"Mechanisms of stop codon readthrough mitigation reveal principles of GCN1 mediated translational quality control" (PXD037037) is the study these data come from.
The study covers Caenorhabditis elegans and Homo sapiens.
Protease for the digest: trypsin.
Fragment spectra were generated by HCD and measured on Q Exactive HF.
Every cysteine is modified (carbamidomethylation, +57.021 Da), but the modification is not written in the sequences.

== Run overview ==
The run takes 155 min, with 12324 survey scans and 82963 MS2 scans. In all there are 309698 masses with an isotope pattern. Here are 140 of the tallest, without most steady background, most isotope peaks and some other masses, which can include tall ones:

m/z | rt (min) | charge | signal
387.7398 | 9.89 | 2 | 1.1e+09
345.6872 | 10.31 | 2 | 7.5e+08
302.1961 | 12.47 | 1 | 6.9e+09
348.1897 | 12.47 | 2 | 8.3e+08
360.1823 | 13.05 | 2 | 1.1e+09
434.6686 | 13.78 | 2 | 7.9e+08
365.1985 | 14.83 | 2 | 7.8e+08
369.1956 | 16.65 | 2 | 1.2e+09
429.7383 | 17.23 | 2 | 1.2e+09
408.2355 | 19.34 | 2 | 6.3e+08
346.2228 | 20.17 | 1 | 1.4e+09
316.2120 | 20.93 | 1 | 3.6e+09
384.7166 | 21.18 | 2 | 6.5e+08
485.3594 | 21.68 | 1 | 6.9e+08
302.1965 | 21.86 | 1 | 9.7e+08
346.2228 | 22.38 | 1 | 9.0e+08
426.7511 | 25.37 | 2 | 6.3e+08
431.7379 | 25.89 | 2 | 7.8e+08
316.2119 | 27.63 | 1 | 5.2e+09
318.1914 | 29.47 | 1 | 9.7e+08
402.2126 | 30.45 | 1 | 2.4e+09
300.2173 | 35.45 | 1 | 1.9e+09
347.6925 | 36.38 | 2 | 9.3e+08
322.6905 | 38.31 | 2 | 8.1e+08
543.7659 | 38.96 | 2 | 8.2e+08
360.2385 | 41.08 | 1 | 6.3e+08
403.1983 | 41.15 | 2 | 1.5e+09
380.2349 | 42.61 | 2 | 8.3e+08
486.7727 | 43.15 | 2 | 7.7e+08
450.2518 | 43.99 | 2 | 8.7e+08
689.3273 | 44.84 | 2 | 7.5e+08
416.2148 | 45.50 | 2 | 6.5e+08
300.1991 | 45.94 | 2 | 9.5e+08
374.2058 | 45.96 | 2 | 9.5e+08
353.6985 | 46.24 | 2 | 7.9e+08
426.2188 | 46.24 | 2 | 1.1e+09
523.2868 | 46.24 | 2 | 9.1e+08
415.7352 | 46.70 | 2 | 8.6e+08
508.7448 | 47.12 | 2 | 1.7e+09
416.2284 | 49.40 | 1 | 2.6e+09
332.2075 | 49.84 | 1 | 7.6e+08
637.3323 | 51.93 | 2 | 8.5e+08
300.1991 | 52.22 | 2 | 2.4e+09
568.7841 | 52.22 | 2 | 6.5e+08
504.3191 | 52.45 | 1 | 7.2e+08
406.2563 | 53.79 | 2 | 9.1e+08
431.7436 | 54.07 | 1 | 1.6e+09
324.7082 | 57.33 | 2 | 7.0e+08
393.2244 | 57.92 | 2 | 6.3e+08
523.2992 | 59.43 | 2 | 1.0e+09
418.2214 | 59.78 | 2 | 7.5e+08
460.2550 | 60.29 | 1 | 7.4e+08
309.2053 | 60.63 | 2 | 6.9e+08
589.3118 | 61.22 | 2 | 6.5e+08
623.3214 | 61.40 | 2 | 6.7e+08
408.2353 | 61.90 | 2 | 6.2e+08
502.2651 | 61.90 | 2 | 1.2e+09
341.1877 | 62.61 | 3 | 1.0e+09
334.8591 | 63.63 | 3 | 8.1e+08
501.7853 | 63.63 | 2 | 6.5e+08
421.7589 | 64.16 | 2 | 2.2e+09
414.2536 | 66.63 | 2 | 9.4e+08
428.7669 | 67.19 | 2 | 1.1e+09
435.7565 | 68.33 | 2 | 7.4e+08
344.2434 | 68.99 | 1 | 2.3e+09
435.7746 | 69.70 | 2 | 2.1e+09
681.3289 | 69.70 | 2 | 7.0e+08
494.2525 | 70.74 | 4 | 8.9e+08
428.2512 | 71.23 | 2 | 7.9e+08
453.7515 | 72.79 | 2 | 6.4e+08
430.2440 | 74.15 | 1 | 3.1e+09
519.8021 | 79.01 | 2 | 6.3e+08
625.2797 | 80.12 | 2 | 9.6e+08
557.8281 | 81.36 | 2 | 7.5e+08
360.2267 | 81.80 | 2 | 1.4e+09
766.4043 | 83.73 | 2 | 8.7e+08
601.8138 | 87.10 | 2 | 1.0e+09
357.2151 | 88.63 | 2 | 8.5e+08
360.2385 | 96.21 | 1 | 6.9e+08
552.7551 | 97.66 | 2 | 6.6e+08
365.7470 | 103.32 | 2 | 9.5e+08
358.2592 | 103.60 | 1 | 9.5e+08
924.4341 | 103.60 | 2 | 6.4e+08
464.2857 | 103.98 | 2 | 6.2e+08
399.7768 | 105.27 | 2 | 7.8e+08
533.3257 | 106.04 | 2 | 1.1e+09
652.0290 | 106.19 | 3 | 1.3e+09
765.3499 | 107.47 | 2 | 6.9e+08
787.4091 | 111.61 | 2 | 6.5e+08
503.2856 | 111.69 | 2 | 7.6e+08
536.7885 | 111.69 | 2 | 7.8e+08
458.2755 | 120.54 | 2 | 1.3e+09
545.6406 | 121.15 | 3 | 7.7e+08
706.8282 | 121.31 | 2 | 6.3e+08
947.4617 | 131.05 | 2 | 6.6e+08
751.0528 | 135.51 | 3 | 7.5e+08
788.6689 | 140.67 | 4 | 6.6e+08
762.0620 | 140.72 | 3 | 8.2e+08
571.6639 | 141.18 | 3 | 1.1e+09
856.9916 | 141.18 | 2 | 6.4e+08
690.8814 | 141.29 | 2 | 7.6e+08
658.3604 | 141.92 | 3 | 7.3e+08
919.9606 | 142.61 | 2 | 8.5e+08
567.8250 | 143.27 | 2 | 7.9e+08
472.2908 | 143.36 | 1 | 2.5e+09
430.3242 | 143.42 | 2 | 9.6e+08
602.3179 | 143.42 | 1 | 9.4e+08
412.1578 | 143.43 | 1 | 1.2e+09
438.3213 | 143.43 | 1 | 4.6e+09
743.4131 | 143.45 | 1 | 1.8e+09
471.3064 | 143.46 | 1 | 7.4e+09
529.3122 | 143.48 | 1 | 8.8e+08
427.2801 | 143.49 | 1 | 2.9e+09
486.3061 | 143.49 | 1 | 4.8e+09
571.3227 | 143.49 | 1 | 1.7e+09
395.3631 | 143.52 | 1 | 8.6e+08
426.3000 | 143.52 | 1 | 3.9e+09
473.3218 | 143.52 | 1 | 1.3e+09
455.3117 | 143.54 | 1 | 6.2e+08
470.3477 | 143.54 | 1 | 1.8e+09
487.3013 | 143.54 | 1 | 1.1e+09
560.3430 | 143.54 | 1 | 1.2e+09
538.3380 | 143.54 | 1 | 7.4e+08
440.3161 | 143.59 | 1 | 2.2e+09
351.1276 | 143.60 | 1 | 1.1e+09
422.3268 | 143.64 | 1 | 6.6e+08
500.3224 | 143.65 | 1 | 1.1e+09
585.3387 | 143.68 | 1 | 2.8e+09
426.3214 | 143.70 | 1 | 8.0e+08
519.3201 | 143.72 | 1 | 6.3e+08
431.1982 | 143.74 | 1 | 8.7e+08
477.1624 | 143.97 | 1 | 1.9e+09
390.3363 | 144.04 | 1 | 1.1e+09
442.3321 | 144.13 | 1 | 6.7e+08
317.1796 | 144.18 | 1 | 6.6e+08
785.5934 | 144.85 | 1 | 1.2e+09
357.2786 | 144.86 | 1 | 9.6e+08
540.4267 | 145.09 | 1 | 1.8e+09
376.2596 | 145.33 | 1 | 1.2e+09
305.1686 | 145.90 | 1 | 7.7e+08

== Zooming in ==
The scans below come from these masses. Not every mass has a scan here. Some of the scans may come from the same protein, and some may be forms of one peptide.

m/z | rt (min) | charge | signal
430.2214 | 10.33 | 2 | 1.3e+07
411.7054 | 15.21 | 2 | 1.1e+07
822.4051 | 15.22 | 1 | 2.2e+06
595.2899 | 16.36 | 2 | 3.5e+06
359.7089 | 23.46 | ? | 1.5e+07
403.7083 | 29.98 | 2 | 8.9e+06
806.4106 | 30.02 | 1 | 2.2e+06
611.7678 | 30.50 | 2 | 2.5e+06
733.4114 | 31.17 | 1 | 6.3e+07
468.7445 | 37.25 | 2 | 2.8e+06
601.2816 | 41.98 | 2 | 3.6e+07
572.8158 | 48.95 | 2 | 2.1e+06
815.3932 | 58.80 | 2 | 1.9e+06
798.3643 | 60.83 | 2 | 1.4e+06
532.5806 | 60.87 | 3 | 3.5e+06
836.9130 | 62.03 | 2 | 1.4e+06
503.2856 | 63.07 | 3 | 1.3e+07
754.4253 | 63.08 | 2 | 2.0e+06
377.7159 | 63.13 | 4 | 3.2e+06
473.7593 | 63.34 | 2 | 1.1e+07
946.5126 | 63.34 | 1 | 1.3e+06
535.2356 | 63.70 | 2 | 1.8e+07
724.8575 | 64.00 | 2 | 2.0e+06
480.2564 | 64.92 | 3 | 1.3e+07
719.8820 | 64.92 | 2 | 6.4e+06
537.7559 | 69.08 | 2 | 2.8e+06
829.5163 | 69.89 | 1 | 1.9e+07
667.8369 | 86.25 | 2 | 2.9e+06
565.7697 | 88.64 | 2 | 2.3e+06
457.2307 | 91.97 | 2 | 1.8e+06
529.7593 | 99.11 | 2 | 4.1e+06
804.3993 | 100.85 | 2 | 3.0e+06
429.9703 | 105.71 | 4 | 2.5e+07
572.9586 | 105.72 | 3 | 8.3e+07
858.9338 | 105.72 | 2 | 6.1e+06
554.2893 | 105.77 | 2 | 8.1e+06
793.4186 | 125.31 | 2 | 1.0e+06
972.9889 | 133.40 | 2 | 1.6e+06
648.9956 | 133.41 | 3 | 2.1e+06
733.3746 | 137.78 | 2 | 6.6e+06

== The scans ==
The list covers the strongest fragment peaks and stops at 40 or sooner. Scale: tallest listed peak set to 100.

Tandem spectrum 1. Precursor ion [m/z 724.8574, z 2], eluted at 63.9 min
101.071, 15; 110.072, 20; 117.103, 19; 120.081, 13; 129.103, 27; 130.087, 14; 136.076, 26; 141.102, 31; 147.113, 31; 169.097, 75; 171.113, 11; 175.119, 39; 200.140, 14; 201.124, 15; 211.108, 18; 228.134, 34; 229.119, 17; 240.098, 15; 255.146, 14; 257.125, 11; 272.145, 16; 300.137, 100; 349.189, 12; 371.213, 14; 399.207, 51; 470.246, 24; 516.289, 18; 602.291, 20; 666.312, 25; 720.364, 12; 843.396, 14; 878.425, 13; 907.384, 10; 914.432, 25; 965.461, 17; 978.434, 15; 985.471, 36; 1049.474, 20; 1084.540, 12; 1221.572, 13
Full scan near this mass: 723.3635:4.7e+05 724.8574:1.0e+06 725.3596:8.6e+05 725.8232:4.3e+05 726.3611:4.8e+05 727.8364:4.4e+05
Peak assignments: 147.113 [y1 +K], 349.189 [y3 +AM], 720.364 [y6 +LEE], 878.425 [y8 +SA], 965.461 [y9 +S], 1221.572 [y11 +QQ], 228.134 [b2 +VQ], 129.103 [y1-H2O], 130.087 [y1-NH3], 602.291 [y11-H2O++], 666.312 [y12-H2O++], 211.108 [b2-NH3], 200.140 [a2], 101.071 [immonium Q]
What it could be: {"VQQQSSALEEAMK": "99%"}
From: Cysteine--tRNA ligase, cytoplasmic (cars-1, O76618)

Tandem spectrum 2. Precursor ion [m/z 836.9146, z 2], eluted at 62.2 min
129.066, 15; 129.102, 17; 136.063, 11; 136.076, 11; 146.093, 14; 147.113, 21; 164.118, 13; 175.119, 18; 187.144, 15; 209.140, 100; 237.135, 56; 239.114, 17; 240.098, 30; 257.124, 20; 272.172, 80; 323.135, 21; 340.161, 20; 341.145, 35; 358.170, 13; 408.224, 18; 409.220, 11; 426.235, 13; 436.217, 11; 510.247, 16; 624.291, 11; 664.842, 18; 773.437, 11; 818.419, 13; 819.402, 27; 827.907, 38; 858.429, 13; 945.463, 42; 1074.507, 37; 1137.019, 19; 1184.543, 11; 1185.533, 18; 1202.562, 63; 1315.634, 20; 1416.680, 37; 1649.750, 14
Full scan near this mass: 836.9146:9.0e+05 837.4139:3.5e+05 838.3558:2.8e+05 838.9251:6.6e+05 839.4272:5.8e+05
Peak assignments: 175.119 [y1 +R], 272.172 [y2 +P], 858.429 [y7], 945.463 [y8 +S], 1074.507 [y9 +E], 1202.562 [y10 +Q], 1315.634 [y11 +I], 1416.680 [y12 +T], 257.124 [b2 +QQ], 358.170 [b3 +T], 1184.543 [y10-H2O], 1185.533 [y10-NH3], 239.114 [b2-H2O], 240.098 [b2-NH3], 340.161 [b3-H2O], 341.145 [b3-NH3], 827.907 [precursor-H2O++]
What it could be: {"QQTIQESSEQLEPR": "99%"}
From: Regulator of spindle assembly protein 2 (rsa-2, G5EFV3)

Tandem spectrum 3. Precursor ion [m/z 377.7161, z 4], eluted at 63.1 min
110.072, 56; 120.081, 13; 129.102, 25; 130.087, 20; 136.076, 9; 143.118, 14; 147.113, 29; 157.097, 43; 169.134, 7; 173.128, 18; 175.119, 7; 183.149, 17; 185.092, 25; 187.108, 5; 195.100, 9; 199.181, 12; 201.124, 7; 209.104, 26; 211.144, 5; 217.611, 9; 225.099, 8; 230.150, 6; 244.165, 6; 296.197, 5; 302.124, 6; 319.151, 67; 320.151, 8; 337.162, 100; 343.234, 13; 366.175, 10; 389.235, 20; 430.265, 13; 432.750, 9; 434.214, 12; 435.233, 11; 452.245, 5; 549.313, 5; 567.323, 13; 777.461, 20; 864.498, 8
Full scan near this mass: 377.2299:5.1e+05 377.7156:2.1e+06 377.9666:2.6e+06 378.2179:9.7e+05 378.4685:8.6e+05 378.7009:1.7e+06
Peak assignments: 147.113 [y1 +K], 343.234 [y3 +PV], 430.265 [y4 +S], 567.323 [y5 +H], 777.461 [y7 +PL], 389.235 [y7++], 864.498 [y8 +S], 432.750 [y8++], 209.104 [b2 +HA], 337.162 [b3 +Q], 434.214 [b4 +P], 217.611 [b4++], 129.102 [y1-H2O], 130.087 [y1-NH3], 549.313 [y5-H2O], 319.151 [b3-H2O], 157.097 [internal PS-CO], 183.149 [internal PL-CO], 185.092 [internal PS], 211.144 [internal PL], 225.099 [internal HS], 435.233 [internal SPLH], 110.072 [immonium H]
What it could be: {"HAQPLPSPLHSPVK": "99%"}
From: Ras-associating domain-containing protein (lin-33, Q9TYQ5)

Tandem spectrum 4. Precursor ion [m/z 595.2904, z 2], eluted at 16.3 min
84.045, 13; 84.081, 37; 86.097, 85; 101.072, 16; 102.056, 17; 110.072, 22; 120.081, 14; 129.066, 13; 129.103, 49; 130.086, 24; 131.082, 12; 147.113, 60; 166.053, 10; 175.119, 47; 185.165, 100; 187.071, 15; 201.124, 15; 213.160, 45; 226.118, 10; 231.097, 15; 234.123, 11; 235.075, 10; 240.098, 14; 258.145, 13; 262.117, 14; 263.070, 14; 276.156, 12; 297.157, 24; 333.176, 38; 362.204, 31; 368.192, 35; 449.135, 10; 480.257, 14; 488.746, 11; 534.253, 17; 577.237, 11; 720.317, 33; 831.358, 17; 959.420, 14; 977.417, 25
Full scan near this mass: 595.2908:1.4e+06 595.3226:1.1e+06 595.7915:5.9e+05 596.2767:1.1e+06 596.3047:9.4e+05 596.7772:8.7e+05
Peak assignments: 147.113 [y1 +K], 362.204 [y4 +SGA], 534.253 [y6 +GD], 720.317 [y8 +GE], 977.417 [y10 +EQ], 213.160 [b2 +IV], 129.103 [y1-H2O], 130.086 [y1-NH3], 201.124 [y2-NH3], 258.145 [y3-NH3], 185.165 [a2], 129.066 [internal GA], 187.071 [internal GE], 84.045 [immonium E-H2O], 84.081 [immonium K-NH3], 86.097 [immonium L/I], 101.072 [immonium Q], 102.056 [immonium E]
What it could be: {"IVEQGEGDSGAK": "90%"}
From: DNA-directed RNA polymerase I subunit RPA2 homolog (rpoa-2, Q27493)

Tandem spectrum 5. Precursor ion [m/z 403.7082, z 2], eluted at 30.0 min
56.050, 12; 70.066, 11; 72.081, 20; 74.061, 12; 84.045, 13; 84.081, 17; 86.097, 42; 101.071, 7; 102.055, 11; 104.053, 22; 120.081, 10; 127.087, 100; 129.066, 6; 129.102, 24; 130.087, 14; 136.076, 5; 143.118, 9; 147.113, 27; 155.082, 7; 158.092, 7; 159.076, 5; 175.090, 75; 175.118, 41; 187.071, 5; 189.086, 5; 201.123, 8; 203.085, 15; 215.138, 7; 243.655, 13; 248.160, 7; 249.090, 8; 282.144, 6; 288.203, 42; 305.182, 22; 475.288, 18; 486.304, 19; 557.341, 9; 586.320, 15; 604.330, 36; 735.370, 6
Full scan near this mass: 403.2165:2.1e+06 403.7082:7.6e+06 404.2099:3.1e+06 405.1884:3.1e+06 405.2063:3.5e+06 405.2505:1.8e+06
Peak assignments: 147.113 [y1 +K], 248.160 [y2 +T], 305.182 [y3 +G], 475.288 [y5 +GL], 604.330 [y6 +E], 735.370 [y7 +M], 203.085 [b2 +AM], 129.102 [y1-H2O], 130.087 [y1-NH3], 201.123 [y4-NH3++], 586.320 [y6-H2O], 175.090 [a2], 159.076 [internal GT], 187.071 [internal EG], 74.061 [immonium T], 84.045 [immonium E-H2O], 84.081 [immonium K-NH3], 86.097 [immonium L/I], 102.055 [immonium E], 104.053 [immonium M]
What it could be: {"AMEGLGTK": "99%"}
From: Annexin (nex-2, Q27512)

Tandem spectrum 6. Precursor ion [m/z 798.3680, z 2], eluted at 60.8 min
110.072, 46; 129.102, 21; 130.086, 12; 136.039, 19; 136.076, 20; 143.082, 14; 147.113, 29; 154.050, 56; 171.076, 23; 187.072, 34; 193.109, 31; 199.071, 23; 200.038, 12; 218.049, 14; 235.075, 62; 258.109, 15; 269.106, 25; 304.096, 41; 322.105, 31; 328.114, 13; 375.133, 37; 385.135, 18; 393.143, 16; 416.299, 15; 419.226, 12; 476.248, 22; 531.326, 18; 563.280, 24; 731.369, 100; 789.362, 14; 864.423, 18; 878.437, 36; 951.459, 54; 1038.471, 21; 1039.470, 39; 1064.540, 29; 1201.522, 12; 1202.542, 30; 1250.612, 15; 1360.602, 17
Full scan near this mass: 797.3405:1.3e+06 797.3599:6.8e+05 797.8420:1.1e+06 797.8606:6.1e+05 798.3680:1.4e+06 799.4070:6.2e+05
Peak assignments: 147.113 [y1 +K], 416.299 [y3 +RL], 531.326 [y4 +D], 864.423 [y7 +MSD], 951.459 [y8 +S], 1064.540 [y9 +L], 1250.612 [y11 +GE], 129.102 [y1-H2O], 130.086 [y1-NH3], 199.071 [b2-H2O], 328.114 [b3-H2O], 385.135 [b4-H2O], 789.362 [precursor-H2O++]
What it could be: {"ESEGELSMSDDRLK": "99%"}
From: Cysteine--tRNA ligase, cytoplasmic (cars-1, O76618)
Likely interfering peptide: SM(ox)SAYCFPASGGSGAK/2 at m/z 797.34, with 235.075 [b2], 322.105 [b3], 393.143 [b4], 419.226 [y5], 476.248 [y6], 563.280 [y7], 731.369 [y9], 878.437 [y10], 1038.471 [y11]

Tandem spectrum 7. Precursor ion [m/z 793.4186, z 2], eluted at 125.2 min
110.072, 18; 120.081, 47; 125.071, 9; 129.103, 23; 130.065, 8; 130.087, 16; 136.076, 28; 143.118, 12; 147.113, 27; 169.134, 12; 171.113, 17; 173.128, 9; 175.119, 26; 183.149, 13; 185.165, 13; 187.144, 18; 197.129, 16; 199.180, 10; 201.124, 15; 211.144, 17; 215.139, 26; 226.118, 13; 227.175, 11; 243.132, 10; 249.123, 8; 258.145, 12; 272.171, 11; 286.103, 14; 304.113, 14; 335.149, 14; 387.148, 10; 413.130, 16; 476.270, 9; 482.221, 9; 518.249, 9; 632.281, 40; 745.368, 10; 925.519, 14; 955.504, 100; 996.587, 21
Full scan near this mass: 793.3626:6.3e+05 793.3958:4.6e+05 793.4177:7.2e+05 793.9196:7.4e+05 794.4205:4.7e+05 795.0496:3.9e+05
Peak assignments: 175.119 [y1 +R], 335.149 [y2 +C], 632.281 [y5 +PAE], 745.368 [y6 +L], 955.504 [y8 +PL], 215.139 [b2 +LT], 518.249 [b5 +SDT], 197.129 [b2-H2O], 187.144 [a2], 286.103 [internal TSD-H2O], 304.113 [internal TSD]
What it could be: {"LTSDTLPLLPAECR": "99%"}
From: DNA-directed RNA polymerase I subunit RPA2 homolog (rpoa-2, Q27493)

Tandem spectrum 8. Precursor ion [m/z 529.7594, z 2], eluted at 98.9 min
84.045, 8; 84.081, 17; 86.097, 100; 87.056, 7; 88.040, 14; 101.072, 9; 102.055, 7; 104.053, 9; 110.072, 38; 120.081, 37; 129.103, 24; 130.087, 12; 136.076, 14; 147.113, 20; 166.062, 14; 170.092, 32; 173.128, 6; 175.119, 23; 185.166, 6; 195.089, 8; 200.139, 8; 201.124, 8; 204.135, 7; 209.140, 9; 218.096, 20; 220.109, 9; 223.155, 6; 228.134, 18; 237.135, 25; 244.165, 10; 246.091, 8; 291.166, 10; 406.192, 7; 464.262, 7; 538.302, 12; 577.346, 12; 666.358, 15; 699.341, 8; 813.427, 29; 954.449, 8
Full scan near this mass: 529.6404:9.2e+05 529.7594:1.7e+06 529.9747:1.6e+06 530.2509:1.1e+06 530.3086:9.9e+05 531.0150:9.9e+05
Peak assignments: 175.119 [y1 +R], 538.302 [y4 +SLY], 666.358 [y5 +Q], 813.427 [y6 +F], 246.091 [b2 +NM], 87.056 [a1], 218.096 [a2], 173.128 [internal SL-CO], 201.124 [internal SL], 84.045 [immonium Q-NH3], 86.097 [immonium L/I], 101.072 [immonium Q], 104.053 [immonium M], 120.081 [immonium F], 136.076 [immonium Y]
What it could be: {"NMFQSLYR": "95%"}
From: Annexin (nex-2, Q27512)

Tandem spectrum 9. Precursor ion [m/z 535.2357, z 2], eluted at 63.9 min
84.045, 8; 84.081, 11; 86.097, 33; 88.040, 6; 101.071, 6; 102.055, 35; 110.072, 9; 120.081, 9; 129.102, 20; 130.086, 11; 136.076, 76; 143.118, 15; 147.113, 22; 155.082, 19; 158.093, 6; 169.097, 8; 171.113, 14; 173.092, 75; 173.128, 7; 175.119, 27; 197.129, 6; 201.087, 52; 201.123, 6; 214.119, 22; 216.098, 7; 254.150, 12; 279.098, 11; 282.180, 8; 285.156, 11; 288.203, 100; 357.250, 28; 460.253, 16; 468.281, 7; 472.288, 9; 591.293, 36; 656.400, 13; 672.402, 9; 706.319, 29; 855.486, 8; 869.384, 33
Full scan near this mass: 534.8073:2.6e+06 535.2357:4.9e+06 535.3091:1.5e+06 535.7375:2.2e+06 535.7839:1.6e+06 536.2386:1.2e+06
Peak assignments: 175.119 [y1 +R], 288.203 [y2 +I], 460.253 [y4 +GD], 591.293 [y5 +M], 706.319 [y6 +D], 869.384 [y7 +Y], 201.087 [b2 +AE], 158.093 [y1-NH3], 173.092 [a2], 279.098 [internal YD], 84.045 [immonium E-H2O], 86.097 [immonium L/I], 88.040 [immonium D], 102.055 [immonium E], 136.076 [immonium Y]
What it could be: {"AEYDMGDIR": "99%"}
From: Annexin (nex-2, Q27512)

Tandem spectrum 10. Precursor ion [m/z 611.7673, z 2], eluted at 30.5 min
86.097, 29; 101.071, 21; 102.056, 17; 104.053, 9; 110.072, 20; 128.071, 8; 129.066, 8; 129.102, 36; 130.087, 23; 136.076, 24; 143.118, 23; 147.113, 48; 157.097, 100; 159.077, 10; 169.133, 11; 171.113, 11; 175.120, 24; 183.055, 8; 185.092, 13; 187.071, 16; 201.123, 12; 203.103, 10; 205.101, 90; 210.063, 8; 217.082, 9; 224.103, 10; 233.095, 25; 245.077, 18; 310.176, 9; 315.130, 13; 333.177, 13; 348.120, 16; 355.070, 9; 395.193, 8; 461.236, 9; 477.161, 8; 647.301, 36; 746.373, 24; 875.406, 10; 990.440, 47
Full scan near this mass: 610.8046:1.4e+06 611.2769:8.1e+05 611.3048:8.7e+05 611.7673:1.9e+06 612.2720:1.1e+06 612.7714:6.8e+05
Peak assignments: 147.113 [y1 +K], 333.177 [y3 +AD], 461.236 [y4 +Q], 647.301 [y6 +GE], 746.373 [y7 +V], 875.406 [y8 +E], 990.440 [y9 +D], 233.095 [b2 +TM], 348.120 [b3 +D], 477.161 [b4 +E], 129.102 [y1-H2O], 130.087 [y1-NH3], 205.101 [a2], 157.097 [internal VG], 159.077 [internal GE-CO], 187.071 [internal GE], 217.082 [internal DE-CO], 245.077 [internal DE], 315.130 [internal GEQ], 101.071 [immonium Q], 102.056 [immonium E], 104.053 [immonium M]
What it could be: {"TMDEVGEQADK": "99%"}
From: Metaxin-2 homolog (mtx-2, P34599)

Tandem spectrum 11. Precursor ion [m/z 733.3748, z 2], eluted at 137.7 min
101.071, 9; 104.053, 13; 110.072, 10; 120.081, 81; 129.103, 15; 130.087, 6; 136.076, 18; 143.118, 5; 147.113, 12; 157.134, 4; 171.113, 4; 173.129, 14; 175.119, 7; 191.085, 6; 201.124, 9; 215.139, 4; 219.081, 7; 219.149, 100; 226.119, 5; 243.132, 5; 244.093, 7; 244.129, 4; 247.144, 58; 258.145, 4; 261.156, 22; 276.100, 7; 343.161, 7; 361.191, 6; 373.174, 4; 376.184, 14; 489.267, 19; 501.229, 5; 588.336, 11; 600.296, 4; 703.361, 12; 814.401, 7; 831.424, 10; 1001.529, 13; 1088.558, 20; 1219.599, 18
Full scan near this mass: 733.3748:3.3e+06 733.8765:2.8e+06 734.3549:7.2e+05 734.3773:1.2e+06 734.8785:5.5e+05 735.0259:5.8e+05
Peak assignments: 147.113 [y1 +K], 261.156 [y2 +N], 376.184 [y3 +D], 489.267 [y4 +L], 588.336 [y5 +V], 703.361 [y6 +D], 831.424 [y7 +Q], 1001.529 [y9 +GI], 1088.558 [y10 +S], 1219.599 [y11 +M], 247.144 [b2 +FV], 129.103 [y1-H2O], 130.087 [y1-NH3], 244.129 [y2-NH3], 814.401 [y7-NH3], 219.149 [a2], 143.118 [internal GI-CO], 171.113 [internal GI], 191.085 [internal MS-CO], 219.081 [internal MS], 244.093 [internal QD], 258.145 [internal SGI], 276.100 [internal MSG], 343.161 [internal QDV], 101.071 [immonium Q], 104.053 [immonium M], 120.081 [immonium F]
What it could be: {"FVMSGIQDVLDNK": "99%"}
From: Annexin (nex-2, Q27512)

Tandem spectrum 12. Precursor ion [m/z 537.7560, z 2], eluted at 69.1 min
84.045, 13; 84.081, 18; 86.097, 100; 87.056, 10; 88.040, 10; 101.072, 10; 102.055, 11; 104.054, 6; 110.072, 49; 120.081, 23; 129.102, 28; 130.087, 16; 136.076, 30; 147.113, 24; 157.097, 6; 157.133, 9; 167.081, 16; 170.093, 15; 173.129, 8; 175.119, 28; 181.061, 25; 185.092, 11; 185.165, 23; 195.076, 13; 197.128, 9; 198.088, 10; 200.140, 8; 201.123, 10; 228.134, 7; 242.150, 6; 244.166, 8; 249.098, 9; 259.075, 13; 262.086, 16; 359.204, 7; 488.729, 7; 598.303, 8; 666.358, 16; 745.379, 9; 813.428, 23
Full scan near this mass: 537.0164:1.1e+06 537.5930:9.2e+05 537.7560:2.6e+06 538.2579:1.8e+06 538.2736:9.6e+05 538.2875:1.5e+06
Relative to scan 8, this peptide measures about 15.99 Da heavier. The peaks in common include scan 8's y1, y5 and y6. Moved by the same mass: scan 8's b2 to 262.086.
Peak assignments: 175.119 [y1 +R], 666.358 [y5], 813.428 [y6 +F], 262.086 [b2 +NM(ox)], 198.088 [b2-CH4SO], 87.056 [a1], 84.045 [immonium Q-NH3], 86.097 [immonium L/I], 101.072 [immonium Q], 104.054 [immonium M], 120.081 [immonium F], 136.076 [immonium Y]
What it could be: {"NM(ox)FQSLYR": "90%"}
From: Annexin (nex-2, Q27512)

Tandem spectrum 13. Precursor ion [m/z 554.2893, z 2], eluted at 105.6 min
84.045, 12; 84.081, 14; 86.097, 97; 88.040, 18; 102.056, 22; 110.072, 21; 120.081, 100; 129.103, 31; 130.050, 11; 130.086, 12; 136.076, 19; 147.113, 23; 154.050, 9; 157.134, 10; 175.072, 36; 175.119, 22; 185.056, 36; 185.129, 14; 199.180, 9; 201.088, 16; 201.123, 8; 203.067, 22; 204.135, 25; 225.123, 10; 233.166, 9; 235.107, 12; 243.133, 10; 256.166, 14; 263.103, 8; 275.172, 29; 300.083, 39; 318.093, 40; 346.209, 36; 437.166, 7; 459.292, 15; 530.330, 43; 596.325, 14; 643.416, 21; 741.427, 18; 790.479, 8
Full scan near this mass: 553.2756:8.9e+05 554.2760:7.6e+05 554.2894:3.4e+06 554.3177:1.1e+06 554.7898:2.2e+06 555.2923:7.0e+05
Peak assignments: 147.113 [y1 +K], 204.135 [y2 +G], 275.172 [y3 +A], 346.209 [y4 +A], 459.292 [y5 +I], 530.330 [y6 +A], 643.416 [y7 +I], 790.479 [y8 +F], 203.067 [b2 +DS], 318.093 [b3 +D], 129.103 [y1-H2O], 130.086 [y1-NH3], 185.056 [b2-H2O], 300.083 [b3-H2O], 88.040 [a1], 175.072 [a2], 157.134 [internal IA-CO], 185.129 [internal IA], 235.107 [internal DF-CO], 256.166 [internal AIA], 263.103 [internal DF], 84.081 [immonium K-NH3], 86.097 [immonium L/I], 120.081 [immonium F]
What it could be: {"DSDFIAIAAGK": "99%"}
From: Non-specific lipid-transfer protein-like 1 (nlt-1, Q23655)

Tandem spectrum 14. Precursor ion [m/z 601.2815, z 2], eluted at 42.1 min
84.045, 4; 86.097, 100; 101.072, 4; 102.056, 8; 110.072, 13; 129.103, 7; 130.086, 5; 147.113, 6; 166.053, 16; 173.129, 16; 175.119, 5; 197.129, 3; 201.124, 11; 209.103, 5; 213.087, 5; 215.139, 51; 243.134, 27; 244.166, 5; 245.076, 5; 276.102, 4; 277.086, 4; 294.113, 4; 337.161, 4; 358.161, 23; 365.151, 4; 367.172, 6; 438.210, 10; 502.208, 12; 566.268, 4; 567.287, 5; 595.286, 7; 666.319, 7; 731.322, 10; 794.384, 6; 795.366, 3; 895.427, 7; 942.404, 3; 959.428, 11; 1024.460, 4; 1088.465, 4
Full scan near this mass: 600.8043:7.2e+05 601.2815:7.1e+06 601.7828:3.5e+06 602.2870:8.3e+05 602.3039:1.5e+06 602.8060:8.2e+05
Peak assignments: none
What it could be: none found

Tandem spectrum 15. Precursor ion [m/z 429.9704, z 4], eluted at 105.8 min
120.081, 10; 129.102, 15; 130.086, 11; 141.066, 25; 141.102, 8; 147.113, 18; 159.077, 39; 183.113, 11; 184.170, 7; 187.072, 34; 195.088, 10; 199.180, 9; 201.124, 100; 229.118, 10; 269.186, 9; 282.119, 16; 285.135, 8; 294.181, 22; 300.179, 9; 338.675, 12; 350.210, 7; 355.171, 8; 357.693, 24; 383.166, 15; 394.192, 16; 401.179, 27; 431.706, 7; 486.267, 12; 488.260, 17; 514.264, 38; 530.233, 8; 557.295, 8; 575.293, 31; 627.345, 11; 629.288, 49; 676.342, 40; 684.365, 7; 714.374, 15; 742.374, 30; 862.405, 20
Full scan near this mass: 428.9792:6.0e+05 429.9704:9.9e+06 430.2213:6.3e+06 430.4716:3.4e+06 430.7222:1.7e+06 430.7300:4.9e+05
Peak assignments: 147.113 [y1 +K], 294.181 [y2 +F], 488.260 [y4 +GH], 575.293 [y5 +S], 676.342 [y6 +T], 338.675 [y6++], 862.405 [y8 +GE], 431.706 [y8++], 229.118 [b2 +DL], 514.264 [b4 +ER], 629.288 [b5 +D], 742.374 [b6 +L], 129.102 [y1-H2O], 130.086 [y1-NH3], 394.192 [y7-H2O++], 201.124 [a2], 486.267 [a4], 714.374 [a6], 159.077 [internal GE-CO], 187.072 [internal GE], 195.088 [internal GH], 282.119 [internal SGH], 285.135 [internal HF], 383.166 [internal TSGH], 401.179 [internal ERD], 120.081 [immonium F]
What it could be: {"DLERDLIGETSGHFK": "99%"}
From: Annexin (nex-2, Q27512)

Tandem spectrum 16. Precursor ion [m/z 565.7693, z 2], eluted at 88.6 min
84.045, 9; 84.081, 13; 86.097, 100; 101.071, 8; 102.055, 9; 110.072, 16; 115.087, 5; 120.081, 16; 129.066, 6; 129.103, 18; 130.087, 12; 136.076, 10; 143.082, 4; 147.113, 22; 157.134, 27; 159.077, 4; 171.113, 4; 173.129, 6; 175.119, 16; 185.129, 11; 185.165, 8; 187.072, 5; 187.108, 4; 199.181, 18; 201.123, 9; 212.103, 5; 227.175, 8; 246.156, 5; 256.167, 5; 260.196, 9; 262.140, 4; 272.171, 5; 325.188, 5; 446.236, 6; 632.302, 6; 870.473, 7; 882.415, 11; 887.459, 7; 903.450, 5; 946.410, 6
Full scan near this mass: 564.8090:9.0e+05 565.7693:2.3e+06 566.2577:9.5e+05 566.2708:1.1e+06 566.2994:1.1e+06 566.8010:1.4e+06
Peak assignments: 175.119 [y1 +R], 946.410 [y7], 185.129 [b2 +AL], 882.415 [y7-CH4SO], 157.134 [a2], 84.045 [immonium E-H2O], 86.097 [immonium L/I], 102.055 [immonium E], 120.081 [immonium F]
What it could be: {"ALSENM(ox)FFR": "85%", "another sequence or form": "15%"}
From: Protein DDI1 homolog 1 (ddi-1, Q17569)

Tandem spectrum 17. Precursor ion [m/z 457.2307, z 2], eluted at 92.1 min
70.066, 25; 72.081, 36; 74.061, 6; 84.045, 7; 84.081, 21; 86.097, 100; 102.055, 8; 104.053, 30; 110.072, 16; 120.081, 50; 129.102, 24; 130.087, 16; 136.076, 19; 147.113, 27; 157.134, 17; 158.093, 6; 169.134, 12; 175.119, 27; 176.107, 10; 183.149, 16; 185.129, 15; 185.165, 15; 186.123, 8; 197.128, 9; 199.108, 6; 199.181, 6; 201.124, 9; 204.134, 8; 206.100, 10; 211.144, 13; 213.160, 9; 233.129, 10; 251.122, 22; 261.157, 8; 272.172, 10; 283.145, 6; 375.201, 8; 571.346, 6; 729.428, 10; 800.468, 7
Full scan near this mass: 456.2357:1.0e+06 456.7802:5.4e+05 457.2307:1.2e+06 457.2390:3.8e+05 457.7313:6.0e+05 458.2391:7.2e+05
Peak assignments: 147.113 [y1 +K], 129.102 [y1-H2O], 130.087 [y1-NH3], 571.346 [y5-CH4SO], 251.122 [a2], 72.081 [immonium V], 84.045 [immonium E-H2O], 84.081 [immonium K-NH3], 86.097 [immonium L/I], 102.055 [immonium E], 104.053 [immonium M], 120.081 [immonium F]
What it could be: {"MFEVM(ox)IK": "40%", "M(ox)FEVMIK": "20%", "another sequence or form": "40%"}
These differ only in where the modification sits.
From: Cysteine--tRNA ligase, cytoplasmic (cars-1, O76618), if the peptide is right

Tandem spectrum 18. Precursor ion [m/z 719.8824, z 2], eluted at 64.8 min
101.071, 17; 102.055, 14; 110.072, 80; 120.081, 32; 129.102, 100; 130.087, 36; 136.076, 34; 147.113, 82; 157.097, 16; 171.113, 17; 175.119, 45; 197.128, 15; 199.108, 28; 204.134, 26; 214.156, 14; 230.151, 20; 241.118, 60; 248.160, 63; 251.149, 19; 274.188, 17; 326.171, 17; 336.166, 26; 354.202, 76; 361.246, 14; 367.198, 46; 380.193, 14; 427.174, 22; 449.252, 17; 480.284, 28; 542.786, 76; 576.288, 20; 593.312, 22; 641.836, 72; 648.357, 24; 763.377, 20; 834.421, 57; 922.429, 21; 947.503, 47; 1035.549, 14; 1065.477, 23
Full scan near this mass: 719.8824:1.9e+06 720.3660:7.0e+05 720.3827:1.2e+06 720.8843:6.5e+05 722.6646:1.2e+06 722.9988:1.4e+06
Peak assignments: 147.113 [y1 +K], 248.160 [y2 +T], 361.246 [y3 +I], 648.357 [y6 +GTE], 763.377 [y7 +D], 834.421 [y8 +A], 947.503 [y9 +L], 542.786 [y10++ +H], 593.312 [y11++ +T], 641.836 [y12++ +P], 157.097 [b2 +GV], 130.087 [y1-NH3], 230.151 [y2-H2O], 129.102 [a2], 171.113 [internal PT-CO], 197.128 [internal VP], 199.108 [internal PT], 251.149 [internal HL], 336.166 [internal PTH], 449.252 [internal PTHL], 102.055 [immonium E], 110.072 [immonium H]
What it could be: {"GVPTHLADGTEITK": "99%"}
From: Cysteine--tRNA ligase, cytoplasmic (cars-1, O76618)

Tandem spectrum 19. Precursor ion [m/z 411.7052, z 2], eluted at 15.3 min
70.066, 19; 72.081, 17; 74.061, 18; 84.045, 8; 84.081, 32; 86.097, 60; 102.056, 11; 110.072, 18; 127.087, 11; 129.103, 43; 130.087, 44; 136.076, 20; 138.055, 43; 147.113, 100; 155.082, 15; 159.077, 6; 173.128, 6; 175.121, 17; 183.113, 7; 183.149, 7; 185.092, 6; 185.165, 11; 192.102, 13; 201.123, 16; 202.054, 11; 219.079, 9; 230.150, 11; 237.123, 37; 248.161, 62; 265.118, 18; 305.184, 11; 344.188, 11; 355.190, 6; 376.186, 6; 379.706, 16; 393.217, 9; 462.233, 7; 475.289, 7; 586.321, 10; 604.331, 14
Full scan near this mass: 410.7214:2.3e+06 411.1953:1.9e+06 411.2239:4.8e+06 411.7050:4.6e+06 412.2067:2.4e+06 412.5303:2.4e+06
Against scan 5, the neutral mass is about 15.99 Da heavier. Recurring here: scan 5's y1, y2, y3, y5 and y6. Moved by the same mass: that scan's b2 to 219.079.
Peak assignments: 147.113 [y1 +K], 248.161 [y2 +T], 305.184 [y3 +G], 475.289 [y5 +GL], 604.331 [y6 +E], 376.186 [y7++ +M(ox)], 219.079 [b2 +AM(ox)], 129.103 [y1-H2O], 130.087 [y1-NH3], 230.150 [y2-H2O], 201.123 [y4-NH3++], 586.321 [y6-H2O], 344.188 [y7-CH4SO++], 155.082 [b2-CH4SO], 379.706 [precursor-CH4SO++], 159.077 [internal GT], 74.061 [immonium T], 84.045 [immonium E-H2O], 84.081 [immonium K-NH3], 86.097 [immonium L/I], 102.056 [immonium E]
What it could be: {"AM(ox)EGLGTK": "99%"}
From: Annexin (nex-2, Q27512)

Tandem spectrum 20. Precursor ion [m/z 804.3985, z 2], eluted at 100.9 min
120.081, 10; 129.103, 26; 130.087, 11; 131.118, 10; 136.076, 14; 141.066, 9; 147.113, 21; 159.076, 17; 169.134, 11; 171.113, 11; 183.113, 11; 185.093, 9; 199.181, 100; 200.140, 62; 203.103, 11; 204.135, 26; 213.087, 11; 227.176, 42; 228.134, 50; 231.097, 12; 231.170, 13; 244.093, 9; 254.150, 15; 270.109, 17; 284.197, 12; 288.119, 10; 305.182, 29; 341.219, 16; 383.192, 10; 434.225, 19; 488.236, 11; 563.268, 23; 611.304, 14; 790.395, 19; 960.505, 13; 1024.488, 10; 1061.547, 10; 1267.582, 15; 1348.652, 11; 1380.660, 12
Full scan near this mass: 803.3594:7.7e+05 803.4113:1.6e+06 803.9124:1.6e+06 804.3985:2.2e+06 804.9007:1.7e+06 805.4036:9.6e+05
Peak assignments: 147.113 [y1 +K], 611.304 [y5], 1024.488 [y9], 1267.582 [y11 +NE], 1380.660 [y12 +I], 228.134 [b2 +NL], 341.219 [b3 +I], 129.103 [y1-H2O], 130.087 [y1-NH3], 200.140 [a2], 136.076 [immonium Y]
What it could be: {"NLINEANEVYATEK": "90%"}
From: Regulator of spindle assembly protein 2 (rsa-2, G5EFV3)

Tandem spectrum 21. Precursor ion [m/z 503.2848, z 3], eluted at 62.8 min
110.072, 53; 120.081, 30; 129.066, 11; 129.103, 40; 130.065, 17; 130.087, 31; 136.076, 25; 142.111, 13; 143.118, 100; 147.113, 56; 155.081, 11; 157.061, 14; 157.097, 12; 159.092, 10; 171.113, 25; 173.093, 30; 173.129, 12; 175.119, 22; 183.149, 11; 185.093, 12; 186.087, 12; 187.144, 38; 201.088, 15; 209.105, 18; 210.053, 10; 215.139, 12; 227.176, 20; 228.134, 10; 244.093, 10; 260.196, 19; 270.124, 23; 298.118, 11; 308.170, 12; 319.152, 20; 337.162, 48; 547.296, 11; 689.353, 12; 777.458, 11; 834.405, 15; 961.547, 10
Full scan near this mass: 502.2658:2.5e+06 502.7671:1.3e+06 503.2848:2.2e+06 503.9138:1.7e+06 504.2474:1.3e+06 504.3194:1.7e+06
Same neutral mass as scan 3, in a different charge state and at about the same time. Recurring here: scan 3's b2, b3, y1 and y7.
Peak assignments: 147.113 [y1 +K], 777.458 [y7], 961.547 [y9 +PS], 209.105 [b2 +HA], 337.162 [b3 +Q], 547.296 [b5 +PL], 129.103 [y1-H2O], 130.087 [y1-NH3], 319.152 [b3-H2O], 110.072 [immonium H]
What it could be: {"HAQPLPSPLHSPVK": "90%"}
From: Ras-associating domain-containing protein (lin-33, Q9TYQ5)

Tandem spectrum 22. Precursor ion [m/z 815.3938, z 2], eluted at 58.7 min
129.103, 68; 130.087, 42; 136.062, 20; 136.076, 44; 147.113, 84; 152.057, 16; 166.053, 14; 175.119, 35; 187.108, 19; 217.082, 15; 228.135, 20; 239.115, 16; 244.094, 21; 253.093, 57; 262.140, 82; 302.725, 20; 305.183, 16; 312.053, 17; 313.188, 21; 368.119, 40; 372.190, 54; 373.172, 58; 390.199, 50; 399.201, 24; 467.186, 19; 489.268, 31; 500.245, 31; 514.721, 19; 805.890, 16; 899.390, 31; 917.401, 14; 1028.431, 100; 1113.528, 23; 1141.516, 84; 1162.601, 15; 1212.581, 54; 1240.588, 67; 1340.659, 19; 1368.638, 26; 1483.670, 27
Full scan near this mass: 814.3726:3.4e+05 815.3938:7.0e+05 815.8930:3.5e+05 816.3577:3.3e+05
Peak assignments: 147.113 [y1 +K], 262.140 [y2 +D], 390.199 [y3 +Q], 489.268 [y4 +V], 899.390 [b7], 1028.431 [b8 +E], 514.721 [b8++], 1141.516 [b9 +I], 1240.588 [b10 +V], 1368.638 [b11 +Q], 1483.670 [b12 +D], 129.103 [y1-H2O], 130.087 [y1-NH3], 372.190 [y3-H2O], 373.172 [y3-NH3], 1113.528 [a9], 228.135 [internal VQ], 244.094 [internal QD], 136.076 [immonium Y]
What it could be: {"GYYRTEEEIVQDK": "99%"}
From: Ras-associating domain-containing protein (lin-33, Q9TYQ5)

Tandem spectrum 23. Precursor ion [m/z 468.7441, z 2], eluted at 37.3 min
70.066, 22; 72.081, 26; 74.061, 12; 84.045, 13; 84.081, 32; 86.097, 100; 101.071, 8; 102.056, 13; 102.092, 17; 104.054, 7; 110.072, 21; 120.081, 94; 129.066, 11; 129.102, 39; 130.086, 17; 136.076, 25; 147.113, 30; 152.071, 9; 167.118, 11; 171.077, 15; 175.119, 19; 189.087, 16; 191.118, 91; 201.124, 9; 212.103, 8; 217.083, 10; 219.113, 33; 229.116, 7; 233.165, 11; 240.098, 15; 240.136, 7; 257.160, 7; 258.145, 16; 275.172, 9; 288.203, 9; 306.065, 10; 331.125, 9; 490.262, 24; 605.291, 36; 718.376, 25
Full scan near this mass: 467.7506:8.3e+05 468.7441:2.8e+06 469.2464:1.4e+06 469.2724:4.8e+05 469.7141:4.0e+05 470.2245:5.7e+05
Peak assignments: 147.113 [y1 +K], 275.172 [y2 +Q], 490.262 [y5 +SGA], 605.291 [y6 +D], 718.376 [y7 +I], 219.113 [b2 +AF], 129.102 [y1-H2O], 130.086 [y1-NH3], 257.160 [y2-H2O], 258.145 [y2-NH3], 191.118 [a2], 129.066 [internal GA], 331.125 [internal DSGA], 84.045 [immonium Q-NH3], 84.081 [immonium K-NH3], 86.097 [immonium L/I], 101.071 [immonium Q], 120.081 [immonium F]
What it could be: {"AFIDSGAQK": "99%"}
From: Protein DDI1 homolog 1 (ddi-1, Q17569)

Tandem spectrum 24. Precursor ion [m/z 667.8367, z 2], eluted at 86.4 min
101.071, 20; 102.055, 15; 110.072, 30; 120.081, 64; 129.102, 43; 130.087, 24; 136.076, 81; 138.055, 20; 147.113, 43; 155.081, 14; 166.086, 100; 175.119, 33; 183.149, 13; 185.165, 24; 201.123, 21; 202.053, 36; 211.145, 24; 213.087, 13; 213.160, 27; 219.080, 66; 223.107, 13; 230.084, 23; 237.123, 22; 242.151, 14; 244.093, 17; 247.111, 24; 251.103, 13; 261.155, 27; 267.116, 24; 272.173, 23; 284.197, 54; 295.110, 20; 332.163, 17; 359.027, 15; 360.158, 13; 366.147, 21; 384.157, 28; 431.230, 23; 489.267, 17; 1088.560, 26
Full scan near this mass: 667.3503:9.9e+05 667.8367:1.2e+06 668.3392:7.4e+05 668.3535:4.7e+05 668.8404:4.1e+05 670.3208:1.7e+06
Compared with scan 11, this peptide measures about 131.08 Da lighter. The peaks in common include scan 11's y1, y2, y4 and y10.
Peak assignments: 147.113 [y1 +K], 261.155 [y2 +N], 489.267 [y4 +LD], 1088.560 [y10], 247.111 [b2 +VM(ox)], 129.102 [y1-H2O], 130.087 [y1-NH3], 101.071 [immonium Q]
What it could be: {"VM(ox)SGIQDVLDNK": "75%", "another sequence or form": "25%"}
From: Annexin (nex-2, Q27512), if the peptide is right

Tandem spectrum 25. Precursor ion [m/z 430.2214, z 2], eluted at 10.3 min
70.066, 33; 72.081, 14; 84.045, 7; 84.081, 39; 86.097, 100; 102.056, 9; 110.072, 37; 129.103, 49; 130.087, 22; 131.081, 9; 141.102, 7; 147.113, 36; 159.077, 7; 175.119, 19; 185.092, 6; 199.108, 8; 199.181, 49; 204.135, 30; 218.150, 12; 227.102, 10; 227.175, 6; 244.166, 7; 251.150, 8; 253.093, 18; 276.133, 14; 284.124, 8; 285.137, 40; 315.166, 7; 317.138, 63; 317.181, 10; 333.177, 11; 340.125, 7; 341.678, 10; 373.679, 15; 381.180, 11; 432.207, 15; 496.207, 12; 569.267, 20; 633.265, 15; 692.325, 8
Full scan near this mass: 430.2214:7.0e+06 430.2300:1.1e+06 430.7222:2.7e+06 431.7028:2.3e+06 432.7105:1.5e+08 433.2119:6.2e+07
Peak assignments: 147.113 [y1 +K], 381.180 [y3 +SM(ox)], 496.207 [y4 +D], 633.265 [y5 +H], 317.138 [y5++], 373.679 [y6++ +L], 227.175 [b2 +LL], 129.103 [y1-H2O], 130.087 [y1-NH3], 317.181 [y3-CH4SO], 432.207 [y4-CH4SO], 569.267 [y5-CH4SO], 285.137 [y5-CH4SO++], 341.678 [y6-CH4SO++], 199.181 [a2], 251.150 [internal LH], 253.093 [internal HD], 340.125 [internal HDS], 84.081 [immonium K-NH3], 86.097 [immonium L/I], 110.072 [immonium H]
What it could be: {"LLHDSM(ox)K": "99%"}
From: Annexin (nex-2, Q27512)

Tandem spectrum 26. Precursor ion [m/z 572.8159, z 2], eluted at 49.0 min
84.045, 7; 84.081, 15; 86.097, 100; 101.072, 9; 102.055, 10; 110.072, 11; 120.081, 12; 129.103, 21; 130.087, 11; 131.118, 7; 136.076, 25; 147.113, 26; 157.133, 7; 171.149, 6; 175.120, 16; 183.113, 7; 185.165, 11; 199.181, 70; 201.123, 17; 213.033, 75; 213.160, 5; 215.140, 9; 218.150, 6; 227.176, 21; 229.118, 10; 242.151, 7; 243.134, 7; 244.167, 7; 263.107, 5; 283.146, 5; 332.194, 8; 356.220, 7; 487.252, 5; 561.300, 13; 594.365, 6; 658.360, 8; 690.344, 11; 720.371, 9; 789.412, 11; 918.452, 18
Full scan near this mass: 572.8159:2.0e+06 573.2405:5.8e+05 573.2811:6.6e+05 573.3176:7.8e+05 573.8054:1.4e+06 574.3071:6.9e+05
Peak assignments: 147.113 [y1 +K], 218.150 [y2 +A], 332.194 [y3 +N], 561.300 [y5 +TQ], 690.344 [y6 +E], 789.412 [y7 +V], 918.452 [y8 +E], 227.176 [b2 +LI], 356.220 [b3 +E], 129.103 [y1-H2O], 130.087 [y1-NH3], 201.123 [y2-NH3], 199.181 [a2], 215.140 [internal IE-CO], 229.118 [internal EV], 243.134 [internal IE], 84.045 [immonium E-H2O], 84.081 [immonium K-NH3], 86.097 [immonium L/I], 101.072 [immonium Q], 102.055 [immonium E]
What it could be: {"LIEVETQNAK": "99%"}
From: Regulator of spindle assembly protein 2 (rsa-2, G5EFV3)

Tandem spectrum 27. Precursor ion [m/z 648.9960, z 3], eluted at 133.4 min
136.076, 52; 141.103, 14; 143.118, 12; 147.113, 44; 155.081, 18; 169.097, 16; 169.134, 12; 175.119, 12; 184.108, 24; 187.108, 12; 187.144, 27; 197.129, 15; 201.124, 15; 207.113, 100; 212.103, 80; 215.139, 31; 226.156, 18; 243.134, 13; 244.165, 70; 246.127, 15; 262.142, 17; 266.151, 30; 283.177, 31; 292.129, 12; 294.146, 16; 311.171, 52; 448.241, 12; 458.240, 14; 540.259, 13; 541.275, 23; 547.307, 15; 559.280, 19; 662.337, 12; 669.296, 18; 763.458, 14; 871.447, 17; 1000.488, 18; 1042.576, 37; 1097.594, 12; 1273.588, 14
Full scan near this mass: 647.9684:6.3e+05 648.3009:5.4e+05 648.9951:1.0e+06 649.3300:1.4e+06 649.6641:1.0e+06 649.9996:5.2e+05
Peak assignments: 147.113 [y1 +K], 262.142 [y2 +D], 448.241 [y4 +SV], 547.307 [y5 +V], 662.337 [y6 +D], 1042.576 [y10], 207.113 [a2], 540.259 [internal PASFH], 669.296 [internal PASFHE]
What it could be: {"SFPASFHEPGLLDVSVDK": "90%"}
From: Transmembrane protein (CELE_F13D12.5, Q19393)

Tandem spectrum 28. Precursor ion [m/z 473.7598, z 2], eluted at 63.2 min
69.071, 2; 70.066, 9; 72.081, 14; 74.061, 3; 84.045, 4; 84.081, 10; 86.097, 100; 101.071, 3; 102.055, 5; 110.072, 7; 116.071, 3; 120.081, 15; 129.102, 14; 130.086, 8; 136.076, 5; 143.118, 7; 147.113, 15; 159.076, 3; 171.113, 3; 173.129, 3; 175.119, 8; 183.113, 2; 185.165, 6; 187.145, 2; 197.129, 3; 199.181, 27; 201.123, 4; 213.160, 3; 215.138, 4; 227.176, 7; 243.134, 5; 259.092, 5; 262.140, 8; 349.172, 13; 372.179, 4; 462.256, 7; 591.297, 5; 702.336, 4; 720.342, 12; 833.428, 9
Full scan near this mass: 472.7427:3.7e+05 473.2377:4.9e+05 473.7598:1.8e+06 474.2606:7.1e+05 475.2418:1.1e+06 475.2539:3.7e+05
Peak assignments: 147.113 [y1 +K], 262.140 [y2 +D], 349.172 [y3 +S], 462.256 [y4 +L], 591.297 [y5 +E], 720.342 [y6 +E], 833.428 [y7 +L], 227.176 [b2 +IL], 129.102 [y1-H2O], 130.086 [y1-NH3], 702.336 [y6-H2O], 199.181 [a2], 173.129 [internal LS-CO], 183.113 [internal LS-H2O], 201.123 [internal LS], 215.138 [internal LE-CO], 243.134 [internal LE], 259.092 [internal EE], 372.179 [internal LEE], 84.045 [immonium E-H2O], 84.081 [immonium K-NH3], 86.097 [immonium L/I], 102.055 [immonium E]
What it could be: {"ILEELSDK": "99%"}
From: Metaxin-2 homolog (mtx-2, P34599)

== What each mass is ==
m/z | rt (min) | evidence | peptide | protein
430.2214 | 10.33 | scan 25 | LLHDSM(ox)K | nex-2
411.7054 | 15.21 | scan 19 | AM(ox)EGLGTK | nex-2
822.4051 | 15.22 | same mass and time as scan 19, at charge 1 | AM(ox)EGLGTK | nex-2
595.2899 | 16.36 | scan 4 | IVEQGEGDSGAK | rpoa-2
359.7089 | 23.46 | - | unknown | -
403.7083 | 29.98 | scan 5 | AMEGLGTK | nex-2
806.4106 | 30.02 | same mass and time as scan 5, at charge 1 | AMEGLGTK | nex-2
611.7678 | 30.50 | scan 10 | TMDEVGEQADK | mtx-2
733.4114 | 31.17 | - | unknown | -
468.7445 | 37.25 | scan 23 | AFIDSGAQK | ddi-1
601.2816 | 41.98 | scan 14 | unknown | -
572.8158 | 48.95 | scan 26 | LIEVETQNAK | rsa-2
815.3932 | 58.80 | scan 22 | GYYRTEEEIVQDK | lin-33
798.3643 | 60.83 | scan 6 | ESEGELSMSDDRLK | cars-1
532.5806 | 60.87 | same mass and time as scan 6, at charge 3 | ESEGELSMSDDRLK | cars-1
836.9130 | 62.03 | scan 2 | QQTIQESSEQLEPR | rsa-2
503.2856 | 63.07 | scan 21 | HAQPLPSPLHSPVK | lin-33
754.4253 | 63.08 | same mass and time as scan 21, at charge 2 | HAQPLPSPLHSPVK | lin-33
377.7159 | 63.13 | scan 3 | HAQPLPSPLHSPVK | lin-33
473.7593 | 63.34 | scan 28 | ILEELSDK | mtx-2
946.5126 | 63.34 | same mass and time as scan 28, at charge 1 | ILEELSDK | mtx-2
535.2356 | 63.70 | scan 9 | AEYDMGDIR | nex-2
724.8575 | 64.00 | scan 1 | VQQQSSALEEAMK | cars-1
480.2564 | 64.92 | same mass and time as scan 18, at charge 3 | GVPTHLADGTEITK | cars-1
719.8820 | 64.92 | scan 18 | GVPTHLADGTEITK | cars-1
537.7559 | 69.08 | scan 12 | NM(ox)FQSLYR | nex-2
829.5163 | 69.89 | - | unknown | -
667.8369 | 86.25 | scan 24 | VM(ox)SGIQDVLDNK (uncertain) | nex-2, if the peptide is right
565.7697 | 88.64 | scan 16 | ALSENM(ox)FFR | ddi-1
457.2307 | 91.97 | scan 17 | MFEVM(ox)IK (only a guess) | cars-1, if the peptide is right
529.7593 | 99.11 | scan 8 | NMFQSLYR | nex-2
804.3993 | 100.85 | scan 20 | NLINEANEVYATEK | rsa-2
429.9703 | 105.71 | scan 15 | DLERDLIGETSGHFK | nex-2
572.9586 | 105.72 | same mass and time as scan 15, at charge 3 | DLERDLIGETSGHFK | nex-2
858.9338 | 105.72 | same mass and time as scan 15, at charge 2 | DLERDLIGETSGHFK | nex-2
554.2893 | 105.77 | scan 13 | DSDFIAIAAGK | nlt-1
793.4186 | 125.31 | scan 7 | LTSDTLPLLPAECR | rpoa-2
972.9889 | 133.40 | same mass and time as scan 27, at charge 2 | SFPASFHEPGLLDVSVDK | Transmembrane protein (Q19393)
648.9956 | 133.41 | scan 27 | SFPASFHEPGLLDVSVDK | Transmembrane protein (Q19393)
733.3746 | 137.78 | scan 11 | FVMSGIQDVLDNK | nex-2

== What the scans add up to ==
- Scans 1, 6 and 18: 3 peptides of Cysteine--tRNA ligase, cytoplasmic (cars-1, O76618). These scans cover residues 316-328, 461-474 and 877-890 of its 909 residues. Scan 17 may belong here too.
- Scans 2, 20 and 26: 3 peptides of Regulator of spindle assembly protein 2 (rsa-2, G5EFV3). These scans cover residues 179-192, 294-303 and 915-928 of its 947 residues.
- Scans 3, 21 and 22: 2 peptides of Ras-associating domain-containing protein (lin-33, Q9TYQ5). These scans cover residues 4-16 and 52-65 of its 243 residues.
- Scans 4 and 7: 2 peptides of DNA-directed RNA polymerase I subunit RPA2 homolog (rpoa-2, Q27493). These scans cover residues 61-74 and 828-839 of its 1127 residues.
- Scans 5, 8, 9, 11, 12, 15, 19 and 25: 6 peptides of Annexin (nex-2, Q27512). These scans cover residues 6-18, 275-282, 312-326, 430-436 and 453-469 of its 497 residues. Scan 24 may belong here too.
- Scans 10 and 28: 2 peptides of Metaxin-2 homolog (mtx-2, P34599). These scans cover residues 169-176 and 182-192 of its 230 residues.
- Scans 16 and 23: 2 peptides of Protein DDI1 homolog 1 (ddi-1, Q17569). These scans cover residues 146-154 and 258-266 of its 389 residues.